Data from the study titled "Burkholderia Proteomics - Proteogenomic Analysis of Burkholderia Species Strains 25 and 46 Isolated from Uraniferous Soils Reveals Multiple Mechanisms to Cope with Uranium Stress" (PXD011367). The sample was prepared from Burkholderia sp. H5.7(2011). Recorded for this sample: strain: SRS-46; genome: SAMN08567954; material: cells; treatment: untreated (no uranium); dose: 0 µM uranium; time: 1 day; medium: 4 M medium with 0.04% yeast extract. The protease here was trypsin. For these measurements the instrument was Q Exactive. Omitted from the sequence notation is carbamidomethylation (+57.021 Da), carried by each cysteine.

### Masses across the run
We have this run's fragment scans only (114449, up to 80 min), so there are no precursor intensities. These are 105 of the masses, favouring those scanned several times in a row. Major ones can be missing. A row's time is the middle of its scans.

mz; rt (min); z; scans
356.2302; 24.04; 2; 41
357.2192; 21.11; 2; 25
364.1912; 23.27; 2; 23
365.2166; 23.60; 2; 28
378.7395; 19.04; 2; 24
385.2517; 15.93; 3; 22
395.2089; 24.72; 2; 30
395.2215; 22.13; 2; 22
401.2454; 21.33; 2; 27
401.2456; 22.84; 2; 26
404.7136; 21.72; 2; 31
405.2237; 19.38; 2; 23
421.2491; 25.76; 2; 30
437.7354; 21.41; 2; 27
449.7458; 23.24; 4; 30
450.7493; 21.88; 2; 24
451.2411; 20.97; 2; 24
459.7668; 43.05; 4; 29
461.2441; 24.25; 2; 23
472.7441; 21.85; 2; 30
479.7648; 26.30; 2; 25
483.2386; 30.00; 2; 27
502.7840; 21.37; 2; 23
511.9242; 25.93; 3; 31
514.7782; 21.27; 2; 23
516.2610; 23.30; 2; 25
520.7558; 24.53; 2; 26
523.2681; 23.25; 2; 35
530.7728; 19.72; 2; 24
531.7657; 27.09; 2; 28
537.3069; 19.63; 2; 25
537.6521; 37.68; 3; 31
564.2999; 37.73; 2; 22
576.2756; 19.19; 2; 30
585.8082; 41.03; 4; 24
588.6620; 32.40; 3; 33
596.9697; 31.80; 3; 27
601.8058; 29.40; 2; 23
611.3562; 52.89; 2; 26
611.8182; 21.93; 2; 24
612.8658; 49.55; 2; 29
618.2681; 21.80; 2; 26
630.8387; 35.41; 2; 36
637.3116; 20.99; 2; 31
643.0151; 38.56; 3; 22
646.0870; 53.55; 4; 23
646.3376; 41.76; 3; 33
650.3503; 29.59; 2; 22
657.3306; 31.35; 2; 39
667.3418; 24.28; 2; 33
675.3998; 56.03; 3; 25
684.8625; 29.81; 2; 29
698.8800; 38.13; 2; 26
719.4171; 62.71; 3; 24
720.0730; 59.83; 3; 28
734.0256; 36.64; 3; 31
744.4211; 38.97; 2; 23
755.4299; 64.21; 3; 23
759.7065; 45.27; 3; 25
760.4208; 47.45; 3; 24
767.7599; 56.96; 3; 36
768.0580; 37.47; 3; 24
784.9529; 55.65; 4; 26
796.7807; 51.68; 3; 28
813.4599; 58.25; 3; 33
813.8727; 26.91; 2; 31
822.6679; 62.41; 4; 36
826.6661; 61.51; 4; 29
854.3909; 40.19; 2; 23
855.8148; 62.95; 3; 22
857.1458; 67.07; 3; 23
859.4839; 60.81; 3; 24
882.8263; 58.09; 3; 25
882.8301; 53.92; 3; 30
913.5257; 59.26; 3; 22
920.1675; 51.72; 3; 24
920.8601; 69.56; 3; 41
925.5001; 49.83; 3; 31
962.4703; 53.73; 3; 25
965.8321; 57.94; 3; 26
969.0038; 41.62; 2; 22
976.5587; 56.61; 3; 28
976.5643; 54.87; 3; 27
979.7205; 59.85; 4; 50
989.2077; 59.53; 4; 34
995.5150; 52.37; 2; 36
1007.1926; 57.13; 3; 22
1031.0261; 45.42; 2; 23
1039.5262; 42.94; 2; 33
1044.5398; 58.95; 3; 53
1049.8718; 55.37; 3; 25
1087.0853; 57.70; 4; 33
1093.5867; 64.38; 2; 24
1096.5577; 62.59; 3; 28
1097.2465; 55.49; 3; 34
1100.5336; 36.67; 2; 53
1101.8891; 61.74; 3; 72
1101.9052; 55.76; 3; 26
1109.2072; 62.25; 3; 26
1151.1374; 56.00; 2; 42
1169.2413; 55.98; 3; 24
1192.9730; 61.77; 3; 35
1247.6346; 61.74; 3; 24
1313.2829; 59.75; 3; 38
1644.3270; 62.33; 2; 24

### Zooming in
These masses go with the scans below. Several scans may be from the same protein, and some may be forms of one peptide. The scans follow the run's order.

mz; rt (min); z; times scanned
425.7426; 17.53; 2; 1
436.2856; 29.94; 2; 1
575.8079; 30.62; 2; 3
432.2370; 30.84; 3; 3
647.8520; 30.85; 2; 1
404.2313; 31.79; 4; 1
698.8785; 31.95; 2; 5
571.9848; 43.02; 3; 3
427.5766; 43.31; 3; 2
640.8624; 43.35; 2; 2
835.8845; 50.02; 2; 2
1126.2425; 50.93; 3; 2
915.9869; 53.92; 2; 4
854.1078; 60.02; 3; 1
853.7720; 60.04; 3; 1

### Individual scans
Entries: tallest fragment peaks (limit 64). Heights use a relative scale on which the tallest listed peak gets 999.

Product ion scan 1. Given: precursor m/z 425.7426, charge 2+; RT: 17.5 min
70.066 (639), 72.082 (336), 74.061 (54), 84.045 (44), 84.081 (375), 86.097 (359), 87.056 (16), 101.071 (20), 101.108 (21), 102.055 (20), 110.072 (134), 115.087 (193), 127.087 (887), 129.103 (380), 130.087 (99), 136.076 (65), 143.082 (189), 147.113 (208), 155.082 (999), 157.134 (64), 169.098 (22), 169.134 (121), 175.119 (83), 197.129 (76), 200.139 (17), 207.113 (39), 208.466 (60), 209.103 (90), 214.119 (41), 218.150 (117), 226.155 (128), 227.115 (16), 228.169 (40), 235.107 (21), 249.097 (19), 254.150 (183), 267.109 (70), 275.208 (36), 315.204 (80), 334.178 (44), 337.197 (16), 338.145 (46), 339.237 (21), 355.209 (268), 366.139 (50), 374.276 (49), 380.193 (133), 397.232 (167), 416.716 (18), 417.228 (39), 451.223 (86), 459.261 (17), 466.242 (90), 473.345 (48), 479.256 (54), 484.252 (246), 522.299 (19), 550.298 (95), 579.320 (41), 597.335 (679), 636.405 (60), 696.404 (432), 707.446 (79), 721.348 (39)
Suggested sequence: GPVLEHAK
Estimated confidence: confident
From: alanine transaminase (C5615_24845, A0A2S8IJN3, Burkholderia cepacia)
Annotation: b2 (155.082), a2 (127.087), y5 (597.335), imm P (70.066), y6 (696.404), y1-H2O (129.103), imm K-NH3 (84.081), imm L/I (86.097), imm V (72.082), y3 (355.209), y4 (484.252), y1 (147.113), b3 (254.150), y7 2+ (397.232), imm H (110.072), LEH internal (380.193), a3 (226.155), PV-CO internal (169.134), y2 (218.150), y1-NH3 (130.087), HA internal (209.103), y4-H2O (466.242), PV internal (197.129), EH internal (267.109), EHA internal (338.145), imm E-H2O (84.045), y5-H2O (579.320), p-NH3 2+ (417.228), imm K (101.108), imm E (102.055), EH-H2O internal (249.097), y2-H2O (200.139), y3-H2O (337.197)

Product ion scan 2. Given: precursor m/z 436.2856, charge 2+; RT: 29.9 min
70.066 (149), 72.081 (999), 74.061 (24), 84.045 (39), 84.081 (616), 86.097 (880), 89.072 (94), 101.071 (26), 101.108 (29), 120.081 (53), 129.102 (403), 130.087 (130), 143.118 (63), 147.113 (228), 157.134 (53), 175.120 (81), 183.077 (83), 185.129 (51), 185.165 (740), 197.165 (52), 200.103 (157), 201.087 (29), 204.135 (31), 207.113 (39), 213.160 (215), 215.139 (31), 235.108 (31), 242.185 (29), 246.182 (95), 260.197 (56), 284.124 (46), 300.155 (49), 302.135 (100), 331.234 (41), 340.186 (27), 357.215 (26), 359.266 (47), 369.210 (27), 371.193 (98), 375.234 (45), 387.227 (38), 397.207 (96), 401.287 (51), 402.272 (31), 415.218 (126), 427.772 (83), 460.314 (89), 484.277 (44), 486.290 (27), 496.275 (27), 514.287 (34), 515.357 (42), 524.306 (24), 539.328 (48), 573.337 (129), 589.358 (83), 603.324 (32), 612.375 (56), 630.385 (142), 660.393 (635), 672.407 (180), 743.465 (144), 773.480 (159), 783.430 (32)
Suggested sequence: TLAALAALK
Estimated confidence: confident
From: FAD-binding molybdopterin dehydrogenase (WM16_10720, A0A108CNE1, Burkholderia ubonensis)
Annotation: imm L/I (86.097), imm K-NH3 (84.081), y1-H2O (129.102), y1 (147.113), y1-NH3 (130.087), p-NH3 2+ (427.772), b7 (612.375), y2 (260.197), y5 (515.357), y3 (331.234), b2 (215.139), y4 (402.272), y2-H2O (242.185), imm K (101.108), b4 (357.215), a1 (74.061)

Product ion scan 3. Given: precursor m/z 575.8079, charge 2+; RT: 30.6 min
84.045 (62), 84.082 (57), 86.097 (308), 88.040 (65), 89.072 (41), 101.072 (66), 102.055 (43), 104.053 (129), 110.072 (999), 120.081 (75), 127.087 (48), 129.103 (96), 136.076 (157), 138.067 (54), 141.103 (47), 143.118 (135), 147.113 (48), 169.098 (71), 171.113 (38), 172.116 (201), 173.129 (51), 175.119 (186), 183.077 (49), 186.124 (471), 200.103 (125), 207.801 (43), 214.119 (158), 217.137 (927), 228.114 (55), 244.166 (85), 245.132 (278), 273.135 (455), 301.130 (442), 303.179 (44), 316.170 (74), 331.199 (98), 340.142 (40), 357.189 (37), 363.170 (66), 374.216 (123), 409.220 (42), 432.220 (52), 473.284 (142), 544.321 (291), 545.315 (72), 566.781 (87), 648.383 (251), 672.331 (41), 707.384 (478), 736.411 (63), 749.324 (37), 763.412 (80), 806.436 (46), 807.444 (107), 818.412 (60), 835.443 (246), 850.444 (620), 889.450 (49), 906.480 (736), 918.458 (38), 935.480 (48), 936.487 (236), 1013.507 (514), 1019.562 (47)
Suggested sequence: MIAQYAVAGAR
Estimated confidence: confident
From: NH(3)-dependent NAD(+) synthetase (nadE, A0AAW3NDW5, Burkholderia ubonensis)
Annotation: a2 (217.137), y9 (906.480), y7 (707.384), imm L/I (86.097), y6 (544.321), b2 (245.132), y8 (835.443), y1 (175.119), imm Y (136.076), y5 (473.284), imm M (104.053), AGA internal (200.103), y4 (374.216), b3 (316.170), imm Q (101.072), AQY internal (363.170), imm Q-NH3 (84.045), y8-NH3 (818.412), y9-NH3 (889.450), y10 (1019.562), y3 (303.179), y4-NH3 (357.189)
Probably co-isolated: HYSDFVLNR [z=2] - b2 (301.130), y5 (648.383), b6 (749.324), y6 (763.412), y7 (850.444), y8 (1013.507)

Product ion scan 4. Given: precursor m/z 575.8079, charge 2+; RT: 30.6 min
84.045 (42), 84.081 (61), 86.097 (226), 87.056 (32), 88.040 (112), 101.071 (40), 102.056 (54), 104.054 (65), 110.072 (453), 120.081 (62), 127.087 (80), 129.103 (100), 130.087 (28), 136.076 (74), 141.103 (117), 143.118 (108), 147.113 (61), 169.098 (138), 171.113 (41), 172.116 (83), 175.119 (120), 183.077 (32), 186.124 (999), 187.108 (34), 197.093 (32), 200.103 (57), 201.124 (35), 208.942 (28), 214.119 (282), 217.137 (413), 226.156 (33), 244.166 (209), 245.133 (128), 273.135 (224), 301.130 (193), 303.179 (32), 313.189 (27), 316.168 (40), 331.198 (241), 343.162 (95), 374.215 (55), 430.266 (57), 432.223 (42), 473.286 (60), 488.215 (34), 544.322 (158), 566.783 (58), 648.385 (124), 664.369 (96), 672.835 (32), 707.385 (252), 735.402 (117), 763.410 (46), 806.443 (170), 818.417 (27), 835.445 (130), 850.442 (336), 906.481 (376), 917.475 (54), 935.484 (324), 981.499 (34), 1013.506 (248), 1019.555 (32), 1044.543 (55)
Same precursor as scan 3 and at about the same time. Shared peaks include that scan's y1, y3, y4, y5, y6, y7, y8 and y9.
Suggested sequence: MIAQYAVAGAR
Estimated confidence: confident
From: NH(3)-dependent NAD(+) synthetase (nadE, A0AAW3NDW5, Burkholderia ubonensis)
Annotation: a2 (217.137), y9 (906.481), y7 (707.385), imm L/I (86.097), y6 (544.322), y8 (835.445), b2 (245.133), y1 (175.119), imm Y (136.076), imm M (104.054), y5 (473.286), AGA internal (200.103), y4 (374.215), imm Q-NH3 (84.045), imm Q (101.071), b3 (316.168), y3 (303.179), IAQ internal (313.189), y8-NH3 (818.417)
Probably co-isolated: HYSDFVLNR [z=2] - b2 (301.130), y5 (648.385), y6 (763.410), y7 (850.442), y8 (1013.506)

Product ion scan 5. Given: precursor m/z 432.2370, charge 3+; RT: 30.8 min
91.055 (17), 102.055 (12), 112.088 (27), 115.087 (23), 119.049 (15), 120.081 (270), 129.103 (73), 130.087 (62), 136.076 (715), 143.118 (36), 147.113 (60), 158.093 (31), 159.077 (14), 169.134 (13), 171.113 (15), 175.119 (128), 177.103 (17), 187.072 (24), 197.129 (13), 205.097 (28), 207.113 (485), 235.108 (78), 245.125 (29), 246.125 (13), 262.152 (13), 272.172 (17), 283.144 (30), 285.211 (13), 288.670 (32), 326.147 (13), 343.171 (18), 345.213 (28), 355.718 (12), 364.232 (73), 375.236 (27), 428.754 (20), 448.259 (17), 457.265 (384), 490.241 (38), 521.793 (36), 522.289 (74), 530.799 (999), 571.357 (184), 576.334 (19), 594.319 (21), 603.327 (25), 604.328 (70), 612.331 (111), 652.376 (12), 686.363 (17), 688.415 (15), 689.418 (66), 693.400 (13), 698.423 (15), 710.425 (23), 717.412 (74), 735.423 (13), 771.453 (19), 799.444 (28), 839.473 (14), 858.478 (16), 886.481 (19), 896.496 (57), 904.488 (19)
Suggested sequence: AYFGERPVLSR
Estimated confidence: confident
From: a variant or close relative of Phytanoyl-CoA dioxygenase (WT26_19910, A0A1B4PW33, Burkholderia cepacia)
Annotation: y9 2+ (530.799), imm Y (136.076), a2 (207.113), y8 2+ (457.265), imm F (120.081), y5 (571.357), y1 (175.119), y10 2+ (612.331), b2 (235.108), y9-NH3 2+ (522.289), y6 2+ (364.232), y8-NH3 (896.496), FGER internal (490.241), y9-H2O 2+ (521.793), y1-NH3 (158.093), y2-NH3 (245.125), FG internal (205.097), y3 (375.236), imm R-NH3 (112.088), y10-H2O 2+ (603.327), GE internal (187.072), y6-NH3 (710.425), y7 2+ (428.754), GER internal (343.171), FG-CO internal (177.103), y8-H2O 2+ (448.259), y7-NH3 (839.473), GE-CO internal (159.077), PV-CO internal (169.134), y2 (262.152), PV internal (197.129), y6-NH3 2+ (355.718), imm E (102.055)

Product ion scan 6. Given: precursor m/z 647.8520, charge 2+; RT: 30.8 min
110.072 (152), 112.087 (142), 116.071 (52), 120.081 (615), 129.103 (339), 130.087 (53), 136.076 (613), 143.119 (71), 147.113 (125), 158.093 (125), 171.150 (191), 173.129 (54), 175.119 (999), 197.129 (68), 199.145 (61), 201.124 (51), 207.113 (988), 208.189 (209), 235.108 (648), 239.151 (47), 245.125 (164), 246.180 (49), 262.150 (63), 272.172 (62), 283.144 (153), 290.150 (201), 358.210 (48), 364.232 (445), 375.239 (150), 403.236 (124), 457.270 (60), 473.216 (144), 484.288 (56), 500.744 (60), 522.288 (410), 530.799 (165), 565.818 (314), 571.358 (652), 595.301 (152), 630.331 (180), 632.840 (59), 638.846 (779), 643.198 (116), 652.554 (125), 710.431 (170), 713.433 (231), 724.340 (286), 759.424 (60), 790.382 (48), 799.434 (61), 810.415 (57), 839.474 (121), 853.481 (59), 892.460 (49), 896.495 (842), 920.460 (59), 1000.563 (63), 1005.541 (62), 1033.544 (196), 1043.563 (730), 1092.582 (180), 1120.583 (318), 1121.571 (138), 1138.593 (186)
The same neutral mass as scan 5, at another charge and at about the same time. The peaks in common include that scan's b2, y1, y2, y3, y5, y6 2+, y8 2+ and y9 2+.
Suggested sequence: AYFGERPVLSR
Estimated confidence: confident
From: a variant or close relative of Phytanoyl-CoA dioxygenase (WT26_19910, A0A1B4PW33, Burkholderia cepacia)
Annotation: y1 (175.119), a2 (207.113), y8-NH3 (896.495), p-H2O 2+ (638.846), y9-NH3 (1043.563), y5 (571.358), b2 (235.108), imm F (120.081), imm Y (136.076), y6 2+ (364.232), y9-NH3 2+ (522.288), b10 (1120.583), b6 (724.340), b9 (1033.544), a10 (1092.582), y6-NH3 (710.431), y9 2+ (530.799), y2-NH3 (245.125), y3 (375.239), imm R-NH3 (112.087), y1-NH3 (158.093), y7-NH3 (839.474), PV internal (197.129), y2 (262.150), y8 2+ (457.270), b8 (920.460), LS-CO internal (173.129), LS internal (201.124), y3-NH3 (358.210)

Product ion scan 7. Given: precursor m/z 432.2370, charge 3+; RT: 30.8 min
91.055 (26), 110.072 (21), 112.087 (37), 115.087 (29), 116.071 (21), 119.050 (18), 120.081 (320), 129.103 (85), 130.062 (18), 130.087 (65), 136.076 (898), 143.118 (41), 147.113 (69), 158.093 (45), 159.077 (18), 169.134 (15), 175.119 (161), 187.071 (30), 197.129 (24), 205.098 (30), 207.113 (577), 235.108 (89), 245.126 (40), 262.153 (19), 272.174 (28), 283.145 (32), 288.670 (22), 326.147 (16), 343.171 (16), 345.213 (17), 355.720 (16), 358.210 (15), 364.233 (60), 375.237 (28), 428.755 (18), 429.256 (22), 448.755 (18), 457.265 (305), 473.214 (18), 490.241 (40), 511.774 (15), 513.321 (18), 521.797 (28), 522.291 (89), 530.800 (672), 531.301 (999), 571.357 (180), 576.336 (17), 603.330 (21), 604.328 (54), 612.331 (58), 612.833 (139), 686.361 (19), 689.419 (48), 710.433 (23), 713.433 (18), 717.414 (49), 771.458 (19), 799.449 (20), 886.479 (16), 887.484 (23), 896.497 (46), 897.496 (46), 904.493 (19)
The same precursor as scan 5 and at about the same time. Recurring here: that scan's y2, y3, y5, y6 2+, y7 2+, y8 2+, y9 2+ and y10 2+.
Suggested sequence: AYFGERPVLSR
Estimated confidence: confident
From: a variant or close relative of Phytanoyl-CoA dioxygenase (WT26_19910, A0A1B4PW33, Burkholderia cepacia)
Annotation: imm Y (136.076), y9 2+ (530.800), a2 (207.113), imm F (120.081), y8 2+ (457.265), y5 (571.357), y1 (175.119), y9-NH3 2+ (522.291), b2 (235.108), y6 2+ (364.233), y10 2+ (612.331), y8-NH3 isotope (897.496), y8-NH3 (896.497), y1-NH3 (158.093), y2-NH3 (245.126), FGER internal (490.241), imm R-NH3 (112.087), FG internal (205.098), GE internal (187.071), y3 (375.237), y9-H2O 2+ (521.797), PV internal (197.129), y6-NH3 (710.433), y10-H2O 2+ (603.330), y2 (262.153), GE-CO internal (159.077), y8-NH3 2+ (448.755), y7 2+ (428.755), GER internal (343.171), y6-NH3 2+ (355.720), PV-CO internal (169.134), y3-NH3 (358.210)

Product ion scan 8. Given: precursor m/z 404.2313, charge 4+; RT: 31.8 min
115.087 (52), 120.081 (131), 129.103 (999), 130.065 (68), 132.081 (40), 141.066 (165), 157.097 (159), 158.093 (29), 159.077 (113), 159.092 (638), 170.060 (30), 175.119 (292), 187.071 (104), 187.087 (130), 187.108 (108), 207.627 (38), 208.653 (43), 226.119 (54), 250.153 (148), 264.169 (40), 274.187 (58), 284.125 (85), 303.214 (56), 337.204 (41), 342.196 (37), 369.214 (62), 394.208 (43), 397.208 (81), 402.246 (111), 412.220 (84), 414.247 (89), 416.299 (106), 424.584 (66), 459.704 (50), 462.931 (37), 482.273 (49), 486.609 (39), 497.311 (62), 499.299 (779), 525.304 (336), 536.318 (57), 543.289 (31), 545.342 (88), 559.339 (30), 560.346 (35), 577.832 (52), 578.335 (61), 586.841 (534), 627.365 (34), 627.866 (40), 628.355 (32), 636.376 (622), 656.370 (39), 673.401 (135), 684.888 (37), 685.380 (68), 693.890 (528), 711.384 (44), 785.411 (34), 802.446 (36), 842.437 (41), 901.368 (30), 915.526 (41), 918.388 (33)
Suggested sequence: no peptide assigned

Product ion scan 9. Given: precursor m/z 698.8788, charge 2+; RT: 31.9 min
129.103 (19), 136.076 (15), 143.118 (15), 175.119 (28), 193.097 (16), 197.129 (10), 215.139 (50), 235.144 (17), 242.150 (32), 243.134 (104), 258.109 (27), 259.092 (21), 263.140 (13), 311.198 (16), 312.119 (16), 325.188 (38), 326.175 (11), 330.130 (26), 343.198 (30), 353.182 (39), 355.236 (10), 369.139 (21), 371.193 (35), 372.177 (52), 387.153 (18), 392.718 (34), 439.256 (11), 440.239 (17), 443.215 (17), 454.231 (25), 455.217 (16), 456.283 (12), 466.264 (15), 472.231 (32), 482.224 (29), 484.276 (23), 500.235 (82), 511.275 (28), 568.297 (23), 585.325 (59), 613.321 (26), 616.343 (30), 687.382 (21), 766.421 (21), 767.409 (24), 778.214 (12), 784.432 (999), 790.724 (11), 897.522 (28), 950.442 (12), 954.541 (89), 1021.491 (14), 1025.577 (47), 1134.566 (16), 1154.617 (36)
Suggested sequence: LEEAGIPAGSPVTR
Estimated confidence: confident
From: Cell division protein ZipA (JAO13_14795, A0A8I1AVD8, Burkholderia cepacia)
Annotation: y8 (784.432), b2 (243.134), y10 (954.541), b5 (500.235), a6 (585.325), b3 (372.177), a2 (215.139), y11 (1025.577), y12 (1154.617), EAGI internal (371.193), y8 2+ (392.718), AGI internal (242.150), y6 (616.343), b5-H2O (482.224), y9 (897.522), y1 (175.119), EAG internal (258.109), b6 (613.321), EEA internal (330.130), y8-NH3 (767.409), EE internal (259.092), y8-H2O (766.421), y7 (687.382), EEAG internal (387.153), b4 (443.215), EEA-H2O internal (312.119), PV internal (197.129)

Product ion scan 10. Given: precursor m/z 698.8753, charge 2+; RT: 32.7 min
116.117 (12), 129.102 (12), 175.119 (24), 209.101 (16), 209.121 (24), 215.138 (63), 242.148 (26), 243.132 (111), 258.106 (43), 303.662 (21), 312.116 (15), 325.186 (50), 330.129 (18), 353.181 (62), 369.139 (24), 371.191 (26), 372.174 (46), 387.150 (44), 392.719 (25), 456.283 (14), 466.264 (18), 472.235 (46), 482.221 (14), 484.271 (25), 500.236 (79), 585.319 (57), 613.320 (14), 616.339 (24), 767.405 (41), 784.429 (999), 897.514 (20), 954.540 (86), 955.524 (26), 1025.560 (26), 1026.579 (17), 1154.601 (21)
Same precursor as scan 9. Recurring here: scan 9's y1, y6, y8, y8 2+, y9, y10, y11 and y12.
Suggested sequence: LEEAGIPAGSPVTR
Estimated confidence: confident
From: Cell division protein ZipA (JAO13_14795, A0A8I1AVD8, Burkholderia cepacia)
Annotation: y8 (784.429), b2 (243.132), y10 (954.540), b5 (500.236), a2 (215.138), a6 (585.319), b3 (372.174), EEAG internal (387.150), EAG internal (258.106), y8-NH3 (767.405), AGI internal (242.148), EAGI internal (371.191), y11 (1025.560), y8 2+ (392.719), y6 (616.339), y1 (175.119), y12 (1154.601), y9 (897.514), EEA internal (330.129), EEA-H2O internal (312.116), b6 (613.320), b5-H2O (482.221)

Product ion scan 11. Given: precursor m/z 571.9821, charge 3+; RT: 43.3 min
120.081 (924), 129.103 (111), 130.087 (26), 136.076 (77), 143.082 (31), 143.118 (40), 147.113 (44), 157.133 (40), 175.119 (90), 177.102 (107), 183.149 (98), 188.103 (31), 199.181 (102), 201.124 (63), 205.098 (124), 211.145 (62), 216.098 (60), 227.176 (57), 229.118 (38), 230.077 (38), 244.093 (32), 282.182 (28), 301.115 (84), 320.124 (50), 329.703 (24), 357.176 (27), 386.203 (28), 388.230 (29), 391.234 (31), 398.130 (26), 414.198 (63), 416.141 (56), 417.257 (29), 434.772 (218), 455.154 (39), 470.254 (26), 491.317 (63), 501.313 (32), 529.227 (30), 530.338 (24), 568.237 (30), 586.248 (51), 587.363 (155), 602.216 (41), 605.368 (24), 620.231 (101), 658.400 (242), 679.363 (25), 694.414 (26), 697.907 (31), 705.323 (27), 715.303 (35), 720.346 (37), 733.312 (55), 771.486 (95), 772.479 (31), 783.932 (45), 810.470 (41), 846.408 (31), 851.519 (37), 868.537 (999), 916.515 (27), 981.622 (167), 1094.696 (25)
Suggested sequence: FGDGGADILPLAGLNKR
Estimated confidence: confident
From: NH(3)-dependent NAD(+) synthetase (nadE, A0AAW3NDW5, Burkholderia ubonensis)
Annotation: y8 (868.537), imm F (120.081), y6 (658.400), y8 2+ (434.772), y9 (981.622), y5 (587.363), b2 (205.098), a2 (177.102), IL-CO internal (199.181), b7 (620.231), LP-CO internal (183.149), y7 (771.486), y1 (175.119), DGGA internal (301.115), y9 2+ (491.317), DI-CO internal (201.124), LP internal (211.145), IL internal (227.176), b8 (733.312), b3 (320.124), y16 2+ (783.932), b7-H2O (602.216), GDG internal (230.077), DI internal (229.118), y8-NH3 (851.519), b8-H2O (715.303), GAD internal (244.093), b9 (846.408), y14 2+ (697.907), y3 (417.257), PLA internal (282.182), GADI internal (357.176), a8 (705.323), y10 (1094.696), y6 2+ (329.703), y11 2+ (605.368), y4 (530.338)

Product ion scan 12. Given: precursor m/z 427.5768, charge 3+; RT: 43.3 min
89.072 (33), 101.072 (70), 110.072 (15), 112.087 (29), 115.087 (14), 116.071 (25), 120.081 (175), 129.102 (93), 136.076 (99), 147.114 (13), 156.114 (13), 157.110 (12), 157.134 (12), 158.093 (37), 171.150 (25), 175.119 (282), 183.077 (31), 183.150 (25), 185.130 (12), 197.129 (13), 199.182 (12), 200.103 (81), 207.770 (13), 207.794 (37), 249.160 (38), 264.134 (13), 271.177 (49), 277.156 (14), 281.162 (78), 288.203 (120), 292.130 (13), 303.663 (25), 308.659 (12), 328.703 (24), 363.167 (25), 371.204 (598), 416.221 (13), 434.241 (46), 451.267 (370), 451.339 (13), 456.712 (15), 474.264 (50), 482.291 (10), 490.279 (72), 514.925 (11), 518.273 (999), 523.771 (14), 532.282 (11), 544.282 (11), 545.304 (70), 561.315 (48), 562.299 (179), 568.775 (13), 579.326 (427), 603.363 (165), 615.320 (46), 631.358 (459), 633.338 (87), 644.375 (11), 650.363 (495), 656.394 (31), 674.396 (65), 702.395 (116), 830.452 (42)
Suggested sequence: RVDFLAQYLR
Estimated confidence: confident
From: NH(3)-dependent NAD(+) synthetase (nadE, A0AAW3NDW5, Burkholderia ubonensis)
Annotation: b4 (518.273), b3 (371.204), y5 (650.363), b5 (631.358), y4 (579.326), y3 (451.267), y1 (175.119), y4-NH3 (562.299), imm F (120.081), a5 (603.363), y2 (288.203), b6 (702.395), imm Y (136.076), y5-NH3 (633.338), AQ internal (200.103), a4 (490.279), imm Q (101.072), a6 (674.396), y2-NH3 (271.177), y4-H2O (561.315), y3-NH3 (434.241), b7 (830.452), YL-CO internal (249.160), y1-NH3 (158.093), imm R-NH3 (112.087), AQY internal (363.167), YL internal (277.156), QY internal (292.130), QY-CO internal (264.134), LA internal (185.130), y1-H2O (157.110), LA-CO internal (157.134)

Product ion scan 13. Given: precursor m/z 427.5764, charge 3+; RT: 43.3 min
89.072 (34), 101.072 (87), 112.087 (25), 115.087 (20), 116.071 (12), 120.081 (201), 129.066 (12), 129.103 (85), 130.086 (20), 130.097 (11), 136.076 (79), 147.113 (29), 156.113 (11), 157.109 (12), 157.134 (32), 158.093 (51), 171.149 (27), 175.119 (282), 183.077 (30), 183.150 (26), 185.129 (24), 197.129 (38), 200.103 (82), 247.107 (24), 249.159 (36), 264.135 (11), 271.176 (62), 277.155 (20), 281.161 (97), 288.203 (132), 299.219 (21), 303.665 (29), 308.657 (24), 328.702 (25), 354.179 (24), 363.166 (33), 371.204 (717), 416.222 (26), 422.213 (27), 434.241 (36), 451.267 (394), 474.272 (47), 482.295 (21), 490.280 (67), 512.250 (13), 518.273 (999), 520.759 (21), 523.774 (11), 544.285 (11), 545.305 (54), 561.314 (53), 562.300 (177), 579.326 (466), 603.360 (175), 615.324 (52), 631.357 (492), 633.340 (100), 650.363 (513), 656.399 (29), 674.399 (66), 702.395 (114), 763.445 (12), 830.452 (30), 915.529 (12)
Same precursor as scan 12 and at about the same time. The peaks in common include that scan's b5, b6, b7, y1, y2, y3, y4 and y5.
Suggested sequence: RVDFLAQYLR
Estimated confidence: confident
From: NH(3)-dependent NAD(+) synthetase (nadE, A0AAW3NDW5, Burkholderia ubonensis)
Annotation: b4 (518.273), b3 (371.204), y5 (650.363), b5 (631.357), y4 (579.326), y3 (451.267), y1 (175.119), b2-NH3 2+ (120.081), y4-NH3 (562.300), a5 (603.360), y2 (288.203), b6 (702.395), y5-NH3 (633.340), imm Q (101.072), AQ internal (200.103), imm Y (136.076), a4 (490.280), a6 (674.399), y2-NH3 (271.176), y4-H2O (561.314), y1-NH3 (158.093), y3-NH3 (434.241), YL-CO internal (249.159), AQY internal (363.166), LA-CO internal (157.134), b7 (830.452), imm R-NH3 (112.087), b3-NH3 (354.179), LA internal (185.129), YL internal (277.155), y1-H2O (157.109), y6 (763.445)

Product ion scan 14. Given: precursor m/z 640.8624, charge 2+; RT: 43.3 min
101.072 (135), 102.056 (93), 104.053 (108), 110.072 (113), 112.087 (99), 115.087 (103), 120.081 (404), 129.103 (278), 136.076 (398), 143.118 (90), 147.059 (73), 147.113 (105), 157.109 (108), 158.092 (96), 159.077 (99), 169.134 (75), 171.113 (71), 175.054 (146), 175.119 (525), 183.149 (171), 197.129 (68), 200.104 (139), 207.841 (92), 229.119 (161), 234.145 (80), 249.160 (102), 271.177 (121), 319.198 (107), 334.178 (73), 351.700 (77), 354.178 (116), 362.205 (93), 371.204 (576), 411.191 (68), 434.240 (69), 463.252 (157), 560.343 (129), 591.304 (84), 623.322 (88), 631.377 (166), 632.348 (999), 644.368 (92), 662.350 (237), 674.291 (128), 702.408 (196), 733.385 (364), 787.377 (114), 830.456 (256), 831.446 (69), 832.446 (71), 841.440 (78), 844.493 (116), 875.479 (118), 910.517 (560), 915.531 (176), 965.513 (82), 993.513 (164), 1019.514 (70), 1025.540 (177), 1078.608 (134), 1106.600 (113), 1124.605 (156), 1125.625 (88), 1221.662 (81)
The same neutral mass as scan 12, at another charge and at about the same time. Shared peaks include that scan's b3, b7 and y1.
Suggested sequence: RVDFLAQYLR
Estimated confidence: confident
From: NH(3)-dependent NAD(+) synthetase (nadE, A0AAW3NDW5, Burkholderia ubonensis)
Annotation: p-NH3 2+ (632.348), b3 (371.204), y7 (910.517), y1 (175.119), imm F (120.081), imm Y (136.076), b7 (830.456), y8 (1025.540), b8 (993.513), y9 (1124.605), AQ internal (200.104), imm Q (101.072), a9 (1078.608), y2-NH3 (271.177), b3-NH3 (354.178), b9 (1106.600), y1-H2O (157.109), imm R-NH3 (112.087), y1-NH3 (158.092), b6 2+ (351.700), y3-NH3 (434.240)

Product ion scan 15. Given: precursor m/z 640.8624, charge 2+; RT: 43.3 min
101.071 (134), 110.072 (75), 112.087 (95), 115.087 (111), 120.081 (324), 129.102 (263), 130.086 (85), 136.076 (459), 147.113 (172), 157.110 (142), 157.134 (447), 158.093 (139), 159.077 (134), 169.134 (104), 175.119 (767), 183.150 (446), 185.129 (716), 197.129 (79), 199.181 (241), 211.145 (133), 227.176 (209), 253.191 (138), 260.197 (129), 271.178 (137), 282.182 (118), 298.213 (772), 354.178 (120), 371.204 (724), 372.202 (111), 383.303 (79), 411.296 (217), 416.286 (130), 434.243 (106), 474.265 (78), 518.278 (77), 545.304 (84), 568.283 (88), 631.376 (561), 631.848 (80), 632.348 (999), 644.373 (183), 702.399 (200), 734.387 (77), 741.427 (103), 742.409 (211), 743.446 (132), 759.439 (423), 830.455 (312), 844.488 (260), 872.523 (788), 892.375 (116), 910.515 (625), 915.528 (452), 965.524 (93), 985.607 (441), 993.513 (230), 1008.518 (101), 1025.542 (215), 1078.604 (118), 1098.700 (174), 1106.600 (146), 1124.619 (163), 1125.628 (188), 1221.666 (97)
Same precursor as scan 14 and at about the same time. Shared peaks include scan 14's b3, b7, b8, b9, y1, y7, y8 and y9.
Suggested sequence: RVDFLAQYLR
Estimated confidence: confident
From: NH(3)-dependent NAD(+) synthetase (nadE, A0AAW3NDW5, Burkholderia ubonensis)
Annotation: p-NH3 2+ (632.348), y1 (175.119), b3 (371.204), y7 (910.515), imm Y (136.076), imm F (120.081), b7 (830.455), b8 (993.513), y8 (1025.542), b6 (702.399), y9 isotope (1125.628), y9 (1124.619), b9 (1106.600), y1-H2O (157.110), y1-NH3 (158.093), y2-NH3 (271.178), imm Q (101.071), b3-NH3 (354.178), a9 (1078.604), y3-NH3 (434.243), y8-NH3 (1008.518), imm R-NH3 (112.087), a8 (965.524), p-H2O 2+ (631.848), b4 (518.278)

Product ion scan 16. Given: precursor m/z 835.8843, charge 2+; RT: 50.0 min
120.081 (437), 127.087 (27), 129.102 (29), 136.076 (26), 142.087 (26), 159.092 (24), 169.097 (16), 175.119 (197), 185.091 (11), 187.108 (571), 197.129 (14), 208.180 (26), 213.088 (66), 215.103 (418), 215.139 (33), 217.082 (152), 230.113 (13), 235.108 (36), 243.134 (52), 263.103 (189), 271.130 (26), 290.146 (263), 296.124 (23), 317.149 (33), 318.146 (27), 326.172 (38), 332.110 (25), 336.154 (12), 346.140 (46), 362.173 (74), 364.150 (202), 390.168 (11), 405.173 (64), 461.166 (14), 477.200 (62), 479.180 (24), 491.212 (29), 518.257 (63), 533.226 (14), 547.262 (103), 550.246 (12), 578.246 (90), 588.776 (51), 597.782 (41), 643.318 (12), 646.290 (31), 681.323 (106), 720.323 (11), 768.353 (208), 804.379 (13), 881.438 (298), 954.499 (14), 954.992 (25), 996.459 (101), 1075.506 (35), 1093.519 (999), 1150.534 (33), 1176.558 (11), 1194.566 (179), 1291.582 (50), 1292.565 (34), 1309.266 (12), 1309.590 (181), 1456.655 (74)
Suggested sequence: DVFDTPDLSYLDDR
Estimated confidence: confident
From: AMP nucleosidase (amn, A0A106CFN6, Burkholderia ubonensis)
Annotation: y9 (1093.519), a2 (187.108), imm F (120.081), b2 (215.103), y7 (881.438), y2 (290.146), y6 (768.353), FDT internal (364.150), y1 (175.119), FD internal (263.103), y11 (1309.590), y10 (1194.566), DT internal (217.082), y5 (681.323), y9 2+ (547.262), y8 (996.459), b5 (578.246), b3 (362.173), y12 (1456.655), PD internal (213.088), y3 (405.173), y4 (518.257), b4 (477.200), y10-H2O 2+ (588.776), y11-H2O (1291.582), FDT-H2O internal (346.140), y10 2+ (597.782), PDL internal (326.172), FD-CO internal (235.108), y9-H2O (1075.506), y11-NH3 (1292.565), y11-H2O 2+ (646.290), imm Y (136.076), y12-NH3 2+ (720.323), PD-CO internal (185.091), y10-H2O (1176.558)

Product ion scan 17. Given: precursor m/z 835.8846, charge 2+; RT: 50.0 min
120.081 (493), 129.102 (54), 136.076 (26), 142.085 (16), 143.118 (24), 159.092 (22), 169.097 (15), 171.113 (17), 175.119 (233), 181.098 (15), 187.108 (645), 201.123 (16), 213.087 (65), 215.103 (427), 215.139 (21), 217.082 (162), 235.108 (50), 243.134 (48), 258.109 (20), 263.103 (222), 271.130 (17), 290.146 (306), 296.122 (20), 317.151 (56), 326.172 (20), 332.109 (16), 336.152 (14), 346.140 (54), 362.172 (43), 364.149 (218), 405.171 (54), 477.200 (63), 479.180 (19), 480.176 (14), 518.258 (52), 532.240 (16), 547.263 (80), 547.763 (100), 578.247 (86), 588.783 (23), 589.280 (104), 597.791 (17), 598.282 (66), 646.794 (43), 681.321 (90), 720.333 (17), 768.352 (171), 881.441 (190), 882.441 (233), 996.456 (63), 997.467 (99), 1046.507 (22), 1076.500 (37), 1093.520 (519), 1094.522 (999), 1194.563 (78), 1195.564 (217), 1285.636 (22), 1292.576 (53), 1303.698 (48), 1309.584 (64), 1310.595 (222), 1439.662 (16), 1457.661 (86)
Same precursor as scan 16 and at about the same time. Shared peaks include that scan's y6, y7, y8, y9, y9 2+, y10, y10 2+ and y11.
Suggested sequence: DVFDTPDLSYLDDR
Estimated confidence: confident
From: AMP nucleosidase (amn, A0A106CFN6, Burkholderia ubonensis)
Annotation: a2 (187.108), y9 (1093.520), imm F (120.081), b2 (215.103), y2 (290.146), y1 (175.119), FD internal (263.103), FDT internal (364.149), y7 (881.441), y6 (768.352), DT internal (217.082), y10-NH3 2+ (589.280), y9 2+ isotope (547.763), y5 (681.321), b5 (578.247), y9 2+ (547.263), y10 (1194.563), PD internal (213.087), y11 (1309.584), b4 (477.200), y8 (996.456), y3 (405.171), FDT-H2O internal (346.140), y11-NH3 (1292.576), y4 (518.258), FD-CO internal (235.108), y11-NH3 2+ (646.794), b3 (362.172), y9-NH3 (1076.500), imm Y (136.076), y10-H2O 2+ (588.783), PDL internal (326.172), y10 2+ (597.791), LS internal (201.123)

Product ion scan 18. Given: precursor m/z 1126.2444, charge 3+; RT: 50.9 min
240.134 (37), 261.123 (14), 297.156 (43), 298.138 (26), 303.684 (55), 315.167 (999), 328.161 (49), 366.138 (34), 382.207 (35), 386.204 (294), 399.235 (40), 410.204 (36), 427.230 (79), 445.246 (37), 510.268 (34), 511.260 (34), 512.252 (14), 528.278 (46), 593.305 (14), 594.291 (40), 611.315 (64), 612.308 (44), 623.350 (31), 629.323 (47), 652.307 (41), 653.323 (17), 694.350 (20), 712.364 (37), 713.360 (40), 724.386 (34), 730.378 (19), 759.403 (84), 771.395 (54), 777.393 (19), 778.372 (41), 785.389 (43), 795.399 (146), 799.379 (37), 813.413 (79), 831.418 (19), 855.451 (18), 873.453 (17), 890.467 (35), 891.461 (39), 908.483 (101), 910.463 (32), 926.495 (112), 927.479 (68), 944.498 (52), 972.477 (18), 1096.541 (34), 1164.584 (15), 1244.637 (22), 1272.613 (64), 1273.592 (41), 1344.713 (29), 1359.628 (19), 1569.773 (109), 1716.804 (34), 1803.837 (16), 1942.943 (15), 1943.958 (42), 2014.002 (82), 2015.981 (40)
Suggested sequence: not identified

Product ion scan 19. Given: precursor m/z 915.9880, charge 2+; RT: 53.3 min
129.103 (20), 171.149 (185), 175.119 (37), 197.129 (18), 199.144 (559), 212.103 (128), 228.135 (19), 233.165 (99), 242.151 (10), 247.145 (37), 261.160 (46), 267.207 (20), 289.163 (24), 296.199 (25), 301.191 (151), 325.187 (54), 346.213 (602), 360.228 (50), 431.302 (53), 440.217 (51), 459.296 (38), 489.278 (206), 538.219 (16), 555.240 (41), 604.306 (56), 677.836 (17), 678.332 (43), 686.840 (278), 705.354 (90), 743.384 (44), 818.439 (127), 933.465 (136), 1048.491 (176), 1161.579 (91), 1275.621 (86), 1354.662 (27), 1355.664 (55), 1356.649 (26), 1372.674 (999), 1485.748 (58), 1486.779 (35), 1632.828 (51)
Suggested sequence: VVFLPNLDDLTDSINR
Estimated confidence: confident
From: alanine transaminase (C5615_24845, A0A2S8IJN3, Burkholderia cepacia)
Annotation: y12 (1372.674), b3 (346.213), b2 (199.144), y12 2+ (686.840), y4 (489.278), a2 (171.149), y9 (1048.491), y8 (933.465), PN internal (212.103), y7 (818.439), FL-CO internal (233.165), y10 (1161.579), y6 (705.354), y11 (1275.621), y13 (1485.748), y5 (604.306), LPN internal (325.187), a4 (431.302), PNLD internal (440.217), y14 (1632.828), VFL internal (360.228), FL internal (261.160), y13 2+ (743.384), y12-NH3 2+ (678.332), PNLDD internal (555.240), b4 (459.296), VF internal (247.145), y1 (175.119), y12-H2O (1354.662), y2 (289.163), NL internal (228.135), y12-H2O 2+ (677.836)

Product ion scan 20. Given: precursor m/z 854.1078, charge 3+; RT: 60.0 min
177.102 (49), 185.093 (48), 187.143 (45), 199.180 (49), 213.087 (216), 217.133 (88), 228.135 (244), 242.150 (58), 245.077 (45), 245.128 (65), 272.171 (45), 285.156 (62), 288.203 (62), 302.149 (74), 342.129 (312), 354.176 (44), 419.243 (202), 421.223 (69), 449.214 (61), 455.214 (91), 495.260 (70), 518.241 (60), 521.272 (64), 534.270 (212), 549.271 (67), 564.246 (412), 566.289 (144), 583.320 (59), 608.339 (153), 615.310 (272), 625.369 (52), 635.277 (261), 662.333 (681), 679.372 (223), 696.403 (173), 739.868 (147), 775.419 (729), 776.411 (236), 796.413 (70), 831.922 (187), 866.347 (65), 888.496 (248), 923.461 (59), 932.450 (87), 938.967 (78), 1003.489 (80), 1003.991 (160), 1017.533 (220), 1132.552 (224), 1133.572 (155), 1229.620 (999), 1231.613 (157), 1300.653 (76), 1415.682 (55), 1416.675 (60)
Suggested sequence: LNIGNLAPFGFDAPDEIIQDMIR via the M+1 peak
Estimated confidence: confident
From: alanine transaminase (C5615_24845, A0A2S8IJN3, Burkholderia cepacia)
Annotation: y10 (1229.620), y6 (775.419), y5 (662.333), PFGFD internal (564.246), PDE internal (342.129), y10 2+ (615.310), PFGFDA internal (635.277), y7 (888.496), b2 (228.135), b7-NH3 (679.372), y8 (1017.533), PD internal (213.087), y4 (534.270), y3 (419.243), b7 (696.403), b6-NH3 (608.339), PDEI internal (455.214), PF-CO internal (217.133), y16 2+ (932.450), y11 (1300.653), PFG internal (302.149), b5-NH3 (495.260), PF internal (245.128), NIG internal (285.156), y2 (288.203), y12 isotope (1416.675), IQ internal (242.150), y12 (1415.682), b6 (625.369), PD-CO internal (185.093), DE internal (245.077)

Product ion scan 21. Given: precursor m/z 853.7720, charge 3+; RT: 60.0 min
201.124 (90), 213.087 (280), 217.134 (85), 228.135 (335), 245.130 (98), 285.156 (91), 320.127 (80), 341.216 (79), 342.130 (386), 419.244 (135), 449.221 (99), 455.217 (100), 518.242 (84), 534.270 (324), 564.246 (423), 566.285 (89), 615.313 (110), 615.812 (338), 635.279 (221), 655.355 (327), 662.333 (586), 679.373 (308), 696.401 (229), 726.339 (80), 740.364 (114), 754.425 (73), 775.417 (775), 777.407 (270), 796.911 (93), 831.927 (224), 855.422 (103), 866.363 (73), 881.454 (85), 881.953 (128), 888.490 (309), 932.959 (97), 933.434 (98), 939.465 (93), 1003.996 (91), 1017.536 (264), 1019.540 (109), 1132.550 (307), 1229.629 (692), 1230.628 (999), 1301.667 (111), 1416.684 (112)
Suggested sequence: LNIGNLAPFGFDAPDEIIQDMIR
Estimated confidence: confident
From: alanine transaminase (C5615_24845, A0A2S8IJN3, Burkholderia cepacia)
Annotation: y10 isotope (1230.628), y6 (775.417), y10 (1229.629), y5 (662.333), PFGFD internal (564.246), PDE internal (342.130), b2 (228.135), y4 (534.270), y7 (888.490), b7-NH3 (679.373), y9 (1132.550), PD internal (213.087), y8 (1017.536), b7 (696.401), PFGFDA internal (635.279), y3 (419.244), y20 3+ (740.364), y10 2+ (615.313), PDEI internal (455.217), PFGF internal (449.221), PF internal (245.130), NIG internal (285.156), PF-CO internal (217.134), b3 (341.216)

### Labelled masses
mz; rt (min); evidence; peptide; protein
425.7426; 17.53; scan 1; GPVLEHAK; alanine transaminase (A0A2S8IJN3)
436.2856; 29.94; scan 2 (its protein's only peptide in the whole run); TLAALAALK; FAD-binding molybdopterin dehydrogenase (A0A108CNE1) (rests on one peptide)
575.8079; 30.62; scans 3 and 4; MIAQYAVAGAR; nadE
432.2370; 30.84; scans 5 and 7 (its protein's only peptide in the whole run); AYFGERPVLSR; a variant or close relative of Phytanoyl-CoA dioxygenase (A0A1B4PW33) (rests on one peptide)
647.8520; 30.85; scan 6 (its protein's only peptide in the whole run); AYFGERPVLSR; a variant or close relative of Phytanoyl-CoA dioxygenase (A0A1B4PW33) (rests on one peptide)
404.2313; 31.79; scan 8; unknown; -
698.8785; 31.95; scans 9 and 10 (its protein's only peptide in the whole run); LEEAGIPAGSPVTR; Cell division protein ZipA (A0A8I1AVD8) (rests on one peptide)
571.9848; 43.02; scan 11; FGDGGADILPLAGLNKR; nadE
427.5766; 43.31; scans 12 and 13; RVDFLAQYLR; nadE
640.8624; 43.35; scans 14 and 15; RVDFLAQYLR; nadE
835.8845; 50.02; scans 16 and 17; DVFDTPDLSYLDDR; amn
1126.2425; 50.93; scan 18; unknown; -
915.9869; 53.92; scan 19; VVFLPNLDDLTDSINR; alanine transaminase (A0A2S8IJN3)
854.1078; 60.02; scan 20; LNIGNLAPFGFDAPDEIIQDMIR via the M+1 peak; alanine transaminase (A0A2S8IJN3)
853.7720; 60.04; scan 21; LNIGNLAPFGFDAPDEIIQDMIR; alanine transaminase (A0A2S8IJN3)

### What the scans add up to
- Scans 1, 19, 20 and 21: 3 peptides of alanine transaminase (C5615_24845, A0A2S8IJN3, Burkholderia cepacia). These scans cover residues 19-26, 38-60 and 383-398 of its 412 residues.
- Scans 3, 4, 11, 12, 13, 14 and 15: 3 peptides of NH(3)-dependent NAD(+) synthetase (nadE, A0AAW3NDW5, Burkholderia ubonensis). These scans cover residues 32-41, 151-161 and 182-198 of its 284 residues.